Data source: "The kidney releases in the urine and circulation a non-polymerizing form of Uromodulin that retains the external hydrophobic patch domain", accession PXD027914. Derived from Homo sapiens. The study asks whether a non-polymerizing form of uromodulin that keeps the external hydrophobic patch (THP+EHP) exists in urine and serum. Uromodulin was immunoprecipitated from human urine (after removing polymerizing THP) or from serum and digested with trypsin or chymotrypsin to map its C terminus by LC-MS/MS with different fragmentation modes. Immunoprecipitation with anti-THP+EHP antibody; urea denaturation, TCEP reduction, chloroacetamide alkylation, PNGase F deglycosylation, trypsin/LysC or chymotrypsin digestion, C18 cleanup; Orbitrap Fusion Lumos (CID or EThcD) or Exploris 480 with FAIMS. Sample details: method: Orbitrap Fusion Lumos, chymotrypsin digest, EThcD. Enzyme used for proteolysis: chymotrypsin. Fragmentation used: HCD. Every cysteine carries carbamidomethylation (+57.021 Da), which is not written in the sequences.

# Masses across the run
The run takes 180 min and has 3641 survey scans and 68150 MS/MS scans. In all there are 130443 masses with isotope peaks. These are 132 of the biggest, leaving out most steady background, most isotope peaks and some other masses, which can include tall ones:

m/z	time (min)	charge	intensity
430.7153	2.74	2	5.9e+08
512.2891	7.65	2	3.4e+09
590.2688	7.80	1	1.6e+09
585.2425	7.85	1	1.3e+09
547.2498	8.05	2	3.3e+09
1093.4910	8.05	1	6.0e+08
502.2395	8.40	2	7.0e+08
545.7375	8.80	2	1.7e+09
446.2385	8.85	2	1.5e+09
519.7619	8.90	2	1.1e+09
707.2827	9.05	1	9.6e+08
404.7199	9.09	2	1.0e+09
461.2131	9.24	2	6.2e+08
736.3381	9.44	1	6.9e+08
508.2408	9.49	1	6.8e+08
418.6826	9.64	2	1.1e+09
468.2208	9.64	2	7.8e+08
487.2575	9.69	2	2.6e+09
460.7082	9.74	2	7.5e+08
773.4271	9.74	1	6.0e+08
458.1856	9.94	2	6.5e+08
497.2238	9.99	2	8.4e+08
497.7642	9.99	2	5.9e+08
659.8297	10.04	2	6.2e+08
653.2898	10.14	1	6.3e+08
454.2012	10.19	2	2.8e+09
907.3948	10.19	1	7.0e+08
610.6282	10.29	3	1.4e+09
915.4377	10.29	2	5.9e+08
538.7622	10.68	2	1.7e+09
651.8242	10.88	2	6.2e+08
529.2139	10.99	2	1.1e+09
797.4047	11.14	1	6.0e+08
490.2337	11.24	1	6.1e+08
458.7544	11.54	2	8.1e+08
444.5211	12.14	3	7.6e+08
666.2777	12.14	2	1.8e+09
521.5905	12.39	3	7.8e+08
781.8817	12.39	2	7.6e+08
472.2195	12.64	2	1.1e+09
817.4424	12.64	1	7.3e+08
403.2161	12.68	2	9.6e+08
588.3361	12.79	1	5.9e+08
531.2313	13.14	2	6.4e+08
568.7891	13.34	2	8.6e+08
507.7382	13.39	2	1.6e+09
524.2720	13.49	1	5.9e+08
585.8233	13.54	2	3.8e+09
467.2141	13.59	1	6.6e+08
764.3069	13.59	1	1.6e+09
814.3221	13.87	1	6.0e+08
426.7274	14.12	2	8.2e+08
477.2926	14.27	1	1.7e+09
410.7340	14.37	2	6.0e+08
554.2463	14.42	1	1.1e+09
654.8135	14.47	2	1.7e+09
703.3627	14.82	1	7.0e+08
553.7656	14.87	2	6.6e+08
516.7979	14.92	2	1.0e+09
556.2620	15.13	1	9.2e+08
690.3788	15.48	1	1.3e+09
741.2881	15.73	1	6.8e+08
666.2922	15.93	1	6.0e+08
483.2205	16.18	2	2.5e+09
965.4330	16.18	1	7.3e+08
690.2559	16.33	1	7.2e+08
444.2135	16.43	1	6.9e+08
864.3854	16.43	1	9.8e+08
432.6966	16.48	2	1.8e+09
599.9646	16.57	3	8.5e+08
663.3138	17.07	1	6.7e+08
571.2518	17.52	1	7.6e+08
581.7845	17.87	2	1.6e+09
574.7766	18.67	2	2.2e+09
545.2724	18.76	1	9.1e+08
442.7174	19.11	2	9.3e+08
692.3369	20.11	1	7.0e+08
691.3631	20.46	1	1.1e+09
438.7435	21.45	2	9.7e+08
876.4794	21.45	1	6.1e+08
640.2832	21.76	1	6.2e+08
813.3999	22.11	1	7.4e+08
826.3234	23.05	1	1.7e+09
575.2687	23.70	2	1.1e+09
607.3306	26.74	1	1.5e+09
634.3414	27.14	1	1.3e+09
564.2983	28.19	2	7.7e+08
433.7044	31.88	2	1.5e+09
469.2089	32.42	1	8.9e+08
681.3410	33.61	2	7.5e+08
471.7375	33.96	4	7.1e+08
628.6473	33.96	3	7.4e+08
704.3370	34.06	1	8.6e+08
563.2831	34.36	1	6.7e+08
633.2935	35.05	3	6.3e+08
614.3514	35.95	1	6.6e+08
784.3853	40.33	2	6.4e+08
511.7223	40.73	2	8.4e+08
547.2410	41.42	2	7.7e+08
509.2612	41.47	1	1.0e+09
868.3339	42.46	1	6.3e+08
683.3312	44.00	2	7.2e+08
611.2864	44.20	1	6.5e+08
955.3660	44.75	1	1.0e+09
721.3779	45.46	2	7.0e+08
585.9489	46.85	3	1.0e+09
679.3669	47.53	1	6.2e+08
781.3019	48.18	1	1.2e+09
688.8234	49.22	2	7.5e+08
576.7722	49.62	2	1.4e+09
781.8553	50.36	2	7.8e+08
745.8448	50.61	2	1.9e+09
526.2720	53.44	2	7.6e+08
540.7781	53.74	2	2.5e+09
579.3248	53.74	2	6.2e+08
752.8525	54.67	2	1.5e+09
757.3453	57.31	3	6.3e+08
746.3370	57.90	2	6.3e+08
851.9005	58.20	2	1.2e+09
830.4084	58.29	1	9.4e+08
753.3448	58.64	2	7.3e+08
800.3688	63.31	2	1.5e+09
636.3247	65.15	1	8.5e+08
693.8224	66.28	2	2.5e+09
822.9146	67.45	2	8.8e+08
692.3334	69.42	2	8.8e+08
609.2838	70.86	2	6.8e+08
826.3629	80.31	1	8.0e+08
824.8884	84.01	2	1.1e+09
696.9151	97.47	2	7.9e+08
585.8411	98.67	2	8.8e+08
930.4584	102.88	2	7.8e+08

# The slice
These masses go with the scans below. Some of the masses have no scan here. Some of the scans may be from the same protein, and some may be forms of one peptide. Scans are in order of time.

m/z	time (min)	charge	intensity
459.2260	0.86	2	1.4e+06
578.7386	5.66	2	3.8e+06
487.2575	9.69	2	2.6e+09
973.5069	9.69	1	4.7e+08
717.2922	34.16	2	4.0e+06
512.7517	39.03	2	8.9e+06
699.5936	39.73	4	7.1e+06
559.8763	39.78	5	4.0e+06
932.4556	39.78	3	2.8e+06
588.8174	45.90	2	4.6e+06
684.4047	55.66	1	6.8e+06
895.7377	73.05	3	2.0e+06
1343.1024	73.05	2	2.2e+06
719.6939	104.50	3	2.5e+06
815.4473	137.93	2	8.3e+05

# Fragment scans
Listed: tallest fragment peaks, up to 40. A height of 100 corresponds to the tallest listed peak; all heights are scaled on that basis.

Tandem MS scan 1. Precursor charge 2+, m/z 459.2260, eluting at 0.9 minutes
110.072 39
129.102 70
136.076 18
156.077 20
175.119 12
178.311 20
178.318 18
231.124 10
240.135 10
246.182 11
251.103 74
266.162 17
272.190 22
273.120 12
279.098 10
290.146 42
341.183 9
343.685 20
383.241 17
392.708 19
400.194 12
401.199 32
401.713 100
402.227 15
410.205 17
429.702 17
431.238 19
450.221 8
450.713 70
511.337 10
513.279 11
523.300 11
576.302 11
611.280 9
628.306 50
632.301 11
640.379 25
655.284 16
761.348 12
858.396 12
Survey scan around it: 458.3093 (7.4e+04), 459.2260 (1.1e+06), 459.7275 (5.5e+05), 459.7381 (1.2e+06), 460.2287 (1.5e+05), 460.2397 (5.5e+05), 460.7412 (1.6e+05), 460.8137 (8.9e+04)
Assignment: RENLDRD - near certain
Source protein: Prothrombin (F2, P00734)
Fragment matches:
110.072 39 none
129.102 70 none
136.076 18 none
156.077 20 none
175.119 12 none
178.311 20 none
178.318 18 none
231.124 10 none
240.135 10 none
246.182 11 none
251.103 74 none
266.162 17 none
272.190 22 none
273.120 12 y2-NH3
279.098 10 none
290.146 42 y2
341.183 9 none
343.685 20 none
383.241 17 none
392.708 19 b6^2
400.194 12 b3
401.199 32 none
401.713 100 none
402.227 15 none
410.205 17 none
429.702 17 none
431.238 19 none
450.221 8 precursor-H2O^2
450.713 70 precursor-NH3^2
511.337 10 none
513.279 11 b4
523.300 11 none
576.302 11 none
611.280 9 b5-NH3
628.306 50 b5
632.301 11 y5
640.379 25 none
655.284 16 none
761.348 12 y6
858.396 12 none

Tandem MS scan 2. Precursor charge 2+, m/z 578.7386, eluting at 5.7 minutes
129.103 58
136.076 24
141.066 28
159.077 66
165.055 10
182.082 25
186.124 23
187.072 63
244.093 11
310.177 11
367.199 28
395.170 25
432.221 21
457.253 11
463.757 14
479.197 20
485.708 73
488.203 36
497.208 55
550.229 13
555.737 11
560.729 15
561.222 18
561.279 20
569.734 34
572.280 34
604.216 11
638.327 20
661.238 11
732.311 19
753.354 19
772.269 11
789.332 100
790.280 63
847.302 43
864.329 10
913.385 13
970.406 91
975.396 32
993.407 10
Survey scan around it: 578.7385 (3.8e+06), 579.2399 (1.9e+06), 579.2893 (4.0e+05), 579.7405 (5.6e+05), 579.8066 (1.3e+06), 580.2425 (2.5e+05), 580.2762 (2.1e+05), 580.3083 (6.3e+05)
Assignment: GEGCDRDGKY - near certain
Source protein: Prothrombin (F2, P00734)
Fragment matches:
129.103 58 none
136.076 24 imm Y
141.066 28 none
159.077 66 a2
165.055 10 none
182.082 25 y1
186.124 23 int(GK)
187.072 63 b2
244.093 11 b3
310.177 11 y2
367.199 28 y3
395.170 25 none
432.221 21 none
457.253 11 int(RDGK)
463.757 14 none
479.197 20 b9-H2O^2
485.708 73 y8^2
488.203 36 b9^2
497.208 55 none
550.229 13 y9^2
555.737 11 none
560.729 15 none
561.222 18 none
561.279 20 none
569.734 34 precursor-H2O^2
572.280 34 none
604.216 11 none
638.327 20 y5
661.238 11 none
732.311 19 none
753.354 19 y6
772.269 11 b7-H2O
789.332 100 none
790.280 63 b7
847.302 43 b8
864.329 10 none
913.385 13 y7
970.406 91 y8
975.396 32 b9
993.407 10 none

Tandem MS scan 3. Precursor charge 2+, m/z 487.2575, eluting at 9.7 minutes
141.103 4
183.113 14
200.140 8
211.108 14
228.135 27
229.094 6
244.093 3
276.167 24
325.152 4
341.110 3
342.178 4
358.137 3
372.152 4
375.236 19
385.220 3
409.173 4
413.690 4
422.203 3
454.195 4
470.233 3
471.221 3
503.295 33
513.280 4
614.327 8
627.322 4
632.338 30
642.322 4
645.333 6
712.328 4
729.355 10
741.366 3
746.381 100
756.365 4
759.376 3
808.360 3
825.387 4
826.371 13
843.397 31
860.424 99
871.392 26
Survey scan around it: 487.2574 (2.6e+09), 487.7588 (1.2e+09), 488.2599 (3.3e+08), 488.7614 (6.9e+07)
Assignment: INNEQVRT - near certain
Fragment matches:
141.103 4 none
183.113 14 none
200.140 8 a2
211.108 14 b2-NH3
228.135 27 b2
229.094 6 int(NN)
244.093 3 int(NE)
276.167 24 y2
325.152 4 b3-NH3
341.110 3 none
342.178 4 b3
358.137 3 int(NNE)
372.152 4 int(NEQ)
375.236 19 y3
385.220 3 none
409.173 4 none
413.690 4 none
422.203 3 y7-NH3^2
454.195 4 b4-NH3
470.233 3 none
471.221 3 b4
503.295 33 y4
513.280 4 int(EQVR)
614.327 8 y5-H2O
627.322 4 none
632.338 30 y5
642.322 4 none
645.333 6 none
712.328 4 none
729.355 10 y6-NH3
741.366 3 none
746.381 100 y6
756.365 4 none
759.376 3 none
808.360 3 none
825.387 4 none
826.371 13 none
843.397 31 y7-NH3
860.424 99 y7
871.392 26 none

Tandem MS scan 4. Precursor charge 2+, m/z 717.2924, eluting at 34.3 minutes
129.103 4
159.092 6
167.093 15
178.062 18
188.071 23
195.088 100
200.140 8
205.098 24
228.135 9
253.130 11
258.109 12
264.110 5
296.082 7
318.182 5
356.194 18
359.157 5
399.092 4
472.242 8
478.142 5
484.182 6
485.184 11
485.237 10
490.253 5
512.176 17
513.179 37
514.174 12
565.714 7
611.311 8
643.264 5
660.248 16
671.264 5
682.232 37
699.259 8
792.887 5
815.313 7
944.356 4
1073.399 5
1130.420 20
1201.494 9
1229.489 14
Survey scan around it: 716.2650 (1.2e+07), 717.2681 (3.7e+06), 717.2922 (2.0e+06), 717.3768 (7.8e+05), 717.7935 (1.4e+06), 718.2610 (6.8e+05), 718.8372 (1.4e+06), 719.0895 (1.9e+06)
Assignment: CRNPDGDEEGVW - near certain
Source protein: Prothrombin (F2, P00734)
Fragment matches:
129.103 4 none
159.092 6 imm W
167.093 15 none
178.062 18 none
188.071 23 none
195.088 100 none
200.140 8 none
205.098 24 y1
228.135 9 none
253.130 11 none
258.109 12 none
264.110 5 none
296.082 7 none
318.182 5 none
356.194 18 none
359.157 5 none
399.092 4 none
472.242 8 none
478.142 5 none
484.182 6 none
485.184 11 none
485.237 10 none
490.253 5 none
512.176 17 none
513.179 37 none
514.174 12 none
565.714 7 b10^2
611.311 8 none
643.264 5 b5
660.248 16 none
671.264 5 none
682.232 37 none
699.259 8 none
792.887 5 none
815.313 7 b7
944.356 4 b8
1073.399 5 b9
1130.420 20 b10
1201.494 9 a11
1229.489 14 b11

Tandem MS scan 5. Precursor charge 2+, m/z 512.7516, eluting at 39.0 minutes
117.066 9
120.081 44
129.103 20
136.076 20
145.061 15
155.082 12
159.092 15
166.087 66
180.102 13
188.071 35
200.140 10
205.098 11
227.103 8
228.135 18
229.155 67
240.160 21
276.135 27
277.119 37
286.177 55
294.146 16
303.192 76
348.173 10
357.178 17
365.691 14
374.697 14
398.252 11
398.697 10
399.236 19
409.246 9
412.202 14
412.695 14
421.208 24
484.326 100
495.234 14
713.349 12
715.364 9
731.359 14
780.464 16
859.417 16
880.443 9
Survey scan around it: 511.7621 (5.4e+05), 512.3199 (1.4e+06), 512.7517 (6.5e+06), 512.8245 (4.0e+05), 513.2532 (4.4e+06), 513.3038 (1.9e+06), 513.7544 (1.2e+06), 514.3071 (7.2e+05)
Assignment: unknown

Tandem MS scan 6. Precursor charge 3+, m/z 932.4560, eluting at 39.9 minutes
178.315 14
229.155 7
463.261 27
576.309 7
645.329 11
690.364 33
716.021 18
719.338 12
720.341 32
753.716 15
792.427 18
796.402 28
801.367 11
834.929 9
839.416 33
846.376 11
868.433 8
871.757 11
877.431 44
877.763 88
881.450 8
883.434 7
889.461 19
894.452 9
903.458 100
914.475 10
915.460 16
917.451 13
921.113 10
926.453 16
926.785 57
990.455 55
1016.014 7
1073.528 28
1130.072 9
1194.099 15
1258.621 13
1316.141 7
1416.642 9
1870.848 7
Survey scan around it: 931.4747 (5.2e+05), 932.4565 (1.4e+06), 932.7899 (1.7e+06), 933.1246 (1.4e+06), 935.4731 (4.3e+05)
Assignment: RSRYPHKPEIN(+0.98)STTHPGADLQENF - very likely
Source protein: Prothrombin (F2, P00734)
Fragment matches:
178.315 14 none
229.155 7 none
463.261 27 b7^2
576.309 7 b9^2
645.329 11 none
690.364 33 b11^2
716.021 18 none
719.338 12 none
720.341 32 none
753.716 15 none
792.427 18 none
796.402 28 none
801.367 11 none
834.929 9 b14^2
839.416 33 none
846.376 11 none
868.433 8 none
871.757 11 none
877.431 44 none
877.763 88 none
881.450 8 none
883.434 7 none
889.461 19 none
894.452 9 b15-H2O^2
903.458 100 b15^2
914.475 10 none
915.460 16 none
917.451 13 none
921.113 10 none
926.453 16 precursor-H2O^3
926.785 57 precursor-NH3^3
990.455 55 y9
1016.014 7 b18^2
1073.528 28 b19^2
1130.072 9 b20^2
1194.099 15 b21^2
1258.621 13 b22^2
1316.141 7 none
1416.642 9 y13
1870.848 7 y17

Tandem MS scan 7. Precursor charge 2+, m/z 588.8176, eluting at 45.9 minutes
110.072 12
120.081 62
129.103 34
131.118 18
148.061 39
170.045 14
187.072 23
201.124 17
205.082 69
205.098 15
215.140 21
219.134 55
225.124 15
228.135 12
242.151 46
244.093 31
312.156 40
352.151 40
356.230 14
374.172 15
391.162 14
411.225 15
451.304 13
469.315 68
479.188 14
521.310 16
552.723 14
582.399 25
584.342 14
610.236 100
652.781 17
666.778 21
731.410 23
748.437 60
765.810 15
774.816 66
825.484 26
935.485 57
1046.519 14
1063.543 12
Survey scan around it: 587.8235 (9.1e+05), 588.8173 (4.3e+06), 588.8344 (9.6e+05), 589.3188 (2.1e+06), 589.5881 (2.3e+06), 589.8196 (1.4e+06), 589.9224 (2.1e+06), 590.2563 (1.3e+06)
Assignment: IQKVIDQFGE - near certain
Source protein: Prothrombin (F2, P00734)
Fragment matches:
110.072 12 none
120.081 62 imm F
129.103 34 none
131.118 18 none
148.061 39 y1
170.045 14 none
187.072 23 y2-H2O
201.124 17 none
205.082 69 y2
205.098 15 int(FG)
215.140 21 none
219.134 55 none
225.124 15 b2-NH3
228.135 12 none
242.151 46 b2
244.093 31 int(DQ)
312.156 40 none
352.151 40 y3
356.230 14 int(QKV)
374.172 15 none
391.162 14 int(DQF)
411.225 15 none
451.304 13 b4-H2O
469.315 68 b4
479.188 14 none
521.310 16 none
552.723 14 none
582.399 25 b5
584.342 14 none
610.236 100 none
652.781 17 none
666.778 21 none
731.410 23 none
748.437 60 none
765.810 15 none
774.816 66 none
825.484 26 b7
935.485 57 y8
1046.519 14 y9-NH3
1063.543 12 y9

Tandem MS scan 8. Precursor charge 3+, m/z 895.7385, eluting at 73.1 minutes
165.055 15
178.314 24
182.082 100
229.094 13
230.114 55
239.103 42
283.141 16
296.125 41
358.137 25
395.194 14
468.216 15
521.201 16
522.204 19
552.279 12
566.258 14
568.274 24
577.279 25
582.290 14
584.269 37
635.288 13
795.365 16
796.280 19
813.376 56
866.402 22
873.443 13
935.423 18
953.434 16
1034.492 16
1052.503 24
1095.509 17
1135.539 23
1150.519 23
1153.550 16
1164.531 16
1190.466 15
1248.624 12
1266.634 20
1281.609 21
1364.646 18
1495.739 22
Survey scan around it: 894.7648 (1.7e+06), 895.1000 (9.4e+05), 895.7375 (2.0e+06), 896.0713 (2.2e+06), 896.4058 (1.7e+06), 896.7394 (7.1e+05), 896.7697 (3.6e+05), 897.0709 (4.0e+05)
Assignment: TQPPSASGSPGQSVTISCTGTSSDVGGY - very likely
Source protein: Immunoglobulin lambda variable 2-8 (IGLV2-8, P01709)
Fragment matches:
165.055 15 none
178.314 24 none
182.082 100 y1
229.094 13 none
230.114 55 b2
239.103 42 y2
283.141 16 int(PGQ)
296.125 41 y3
358.137 25 none
395.194 14 y4
468.216 15 none
521.201 16 none
522.204 19 none
552.279 12 none
566.258 14 none
568.274 24 none
577.279 25 none
582.290 14 b6
584.269 37 none
635.288 13 none
795.365 16 b9-H2O
796.280 19 none
813.376 56 b9
866.402 22 none
873.443 13 none
935.423 18 none
953.434 16 none
1034.492 16 none
1052.503 24 none
1095.509 17 b12
1135.539 23 none
1150.519 23 none
1153.550 16 none
1164.531 16 b13-H2O
1190.466 15 y12
1248.624 12 none
1266.634 20 none
1281.609 21 b14
1364.646 18 b15-H2O
1495.739 22 b16

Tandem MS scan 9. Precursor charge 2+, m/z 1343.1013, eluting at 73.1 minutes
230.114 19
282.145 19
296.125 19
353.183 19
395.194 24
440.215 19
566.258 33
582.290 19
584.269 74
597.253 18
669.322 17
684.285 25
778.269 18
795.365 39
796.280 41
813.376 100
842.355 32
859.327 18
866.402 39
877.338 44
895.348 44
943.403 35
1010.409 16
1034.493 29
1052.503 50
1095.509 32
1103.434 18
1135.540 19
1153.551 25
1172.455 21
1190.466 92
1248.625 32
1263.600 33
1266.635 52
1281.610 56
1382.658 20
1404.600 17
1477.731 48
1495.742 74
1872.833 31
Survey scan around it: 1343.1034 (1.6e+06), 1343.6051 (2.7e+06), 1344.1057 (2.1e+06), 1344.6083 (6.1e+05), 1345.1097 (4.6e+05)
Same neutral mass as scan 8, at another charge and at about the same time. Shared peaks include scan 8's b6, b9, b12, b14, b16, y3, y4 and y12.
Assignment: TQPPSASGSPGQSVTISCTGTSSDVGGY - near certain
Source protein: Immunoglobulin lambda variable 2-8 (IGLV2-8, P01709)
Fragment matches:
230.114 19 b2
282.145 19 int(PPS)
296.125 19 y3
353.183 19 int(PPSA)
395.194 24 y4
440.215 19 int(PPSAS)
566.258 33 none
582.290 19 b6
584.269 74 none
597.253 18 y6
669.322 17 b7
684.285 25 y7
778.269 18 none
795.365 39 b9-H2O
796.280 41 none
813.376 100 b9
842.355 32 y9
859.327 18 none
866.402 39 none
877.338 44 none
895.348 44 none
943.403 35 y10
1010.409 16 none
1034.493 29 none
1052.503 50 none
1095.509 32 b12
1103.434 18 y11
1135.540 19 none
1153.551 25 none
1172.455 21 y12-H2O
1190.466 92 y12
1248.625 32 none
1263.600 33 b14-H2O
1266.635 52 none
1281.610 56 b14
1382.658 20 b15
1404.600 17 y14
1477.731 48 b16-H2O
1495.742 74 b16
1872.833 31 y19

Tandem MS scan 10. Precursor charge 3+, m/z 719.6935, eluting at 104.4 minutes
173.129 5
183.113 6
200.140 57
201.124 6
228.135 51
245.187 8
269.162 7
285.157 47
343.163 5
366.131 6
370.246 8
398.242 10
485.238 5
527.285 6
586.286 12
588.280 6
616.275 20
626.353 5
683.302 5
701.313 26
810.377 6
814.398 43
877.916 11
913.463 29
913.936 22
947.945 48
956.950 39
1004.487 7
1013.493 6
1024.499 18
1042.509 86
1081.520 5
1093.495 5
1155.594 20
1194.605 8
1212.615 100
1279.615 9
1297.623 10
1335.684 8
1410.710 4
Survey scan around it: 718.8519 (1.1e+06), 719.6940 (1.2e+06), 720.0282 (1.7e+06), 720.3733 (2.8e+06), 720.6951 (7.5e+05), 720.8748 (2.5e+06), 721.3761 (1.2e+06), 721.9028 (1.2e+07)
Assignment: SDYIHPVCLPDRETAASLL - very likely
Source protein: Prothrombin (F2, P00734)
Fragment matches:
173.129 5 none
183.113 6 none
200.140 57 none
201.124 6 none
228.135 51 none
245.187 8 y2
269.162 7 none
285.157 47 none
343.163 5 none
366.131 6 b3
370.246 8 none
398.242 10 none
485.238 5 none
527.285 6 none
586.286 12 none
588.280 6 a5
616.275 20 b5
626.353 5 none
683.302 5 none
701.313 26 none
810.377 6 none
814.398 43 none
877.916 11 b15^2
913.463 29 none
913.936 22 none
947.945 48 b17-H2O^2
956.950 39 b17^2
1004.487 7 b18-H2O^2
1013.493 6 b18^2
1024.499 18 none
1042.509 86 none
1081.520 5 none
1093.495 5 none
1155.594 20 none
1194.605 8 none
1212.615 100 none
1279.615 9 none
1297.623 10 none
1335.684 8 none
1410.710 4 none

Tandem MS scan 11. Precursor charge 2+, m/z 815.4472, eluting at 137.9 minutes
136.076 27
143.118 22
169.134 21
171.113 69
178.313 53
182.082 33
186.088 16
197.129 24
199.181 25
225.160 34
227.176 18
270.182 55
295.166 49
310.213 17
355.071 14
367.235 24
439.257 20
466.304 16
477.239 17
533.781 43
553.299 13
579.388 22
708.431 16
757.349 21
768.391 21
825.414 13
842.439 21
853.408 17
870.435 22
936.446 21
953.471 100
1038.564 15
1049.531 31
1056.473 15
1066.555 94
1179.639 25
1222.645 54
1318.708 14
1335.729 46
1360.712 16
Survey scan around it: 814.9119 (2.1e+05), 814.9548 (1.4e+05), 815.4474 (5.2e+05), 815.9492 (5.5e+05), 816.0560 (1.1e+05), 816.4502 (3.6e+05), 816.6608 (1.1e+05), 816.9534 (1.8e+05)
Assignment: GLVPVLENSQGQLIY - near certain
Source protein: Glutathione S-transferase omega-1 (GSTO1, P78417)
Fragment matches:
136.076 27 imm Y
143.118 22 a2
169.134 21 none
171.113 69 b2
178.313 53 none
182.082 33 y1
186.088 16 none
197.129 24 none
199.181 25 none
225.160 34 none
227.176 18 none
270.182 55 b3
295.166 49 y2
310.213 17 int(LVP)
355.071 14 none
367.235 24 b4
439.257 20 int(PVLE)
466.304 16 b5
477.239 17 none
533.781 43 none
553.299 13 int(PVLEN)
579.388 22 b6
708.431 16 b7
757.349 21 none
768.391 21 none
825.414 13 none
842.439 21 none
853.408 17 none
870.435 22 none
936.446 21 none
953.471 100 none
1038.564 15 none
1049.531 31 none
1056.473 15 none
1066.555 94 none
1179.639 25 none
1222.645 54 b12
1318.708 14 b13-NH3
1335.729 46 b13
1360.712 16 y12

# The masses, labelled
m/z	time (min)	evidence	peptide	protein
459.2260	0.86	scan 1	RENLDRD	F2
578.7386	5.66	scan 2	GEGCDRDGKY	F2
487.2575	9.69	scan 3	INNEQVRT	-
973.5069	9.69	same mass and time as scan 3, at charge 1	INNEQVRT	-
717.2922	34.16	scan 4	CRNPDGDEEGVW	F2
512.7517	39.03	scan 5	unlabelled	-
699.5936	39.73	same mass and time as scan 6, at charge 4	RSRYPHKPEIN(+0.98)STTHPGADLQENF	F2
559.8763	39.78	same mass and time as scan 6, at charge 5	RSRYPHKPEIN(+0.98)STTHPGADLQENF	F2
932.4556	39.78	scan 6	RSRYPHKPEIN(+0.98)STTHPGADLQENF	F2
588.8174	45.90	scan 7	IQKVIDQFGE	F2
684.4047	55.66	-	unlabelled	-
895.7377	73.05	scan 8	TQPPSASGSPGQSVTISCTGTSSDVGGY	IGLV2-8
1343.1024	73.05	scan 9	TQPPSASGSPGQSVTISCTGTSSDVGGY	IGLV2-8
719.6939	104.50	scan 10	SDYIHPVCLPDRETAASLL	F2
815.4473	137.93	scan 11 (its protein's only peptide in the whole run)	GLVPVLENSQGQLIY	GSTO1 (rests on one peptide)

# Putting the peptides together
- Scans 1, 2, 4, 6, 7 and 10: 6 peptides of Prothrombin (F2, P00734). These scans cover residues 133-156, 262-273, 456-462, 475-493, 591-600 and 613-622 of its 622 residues.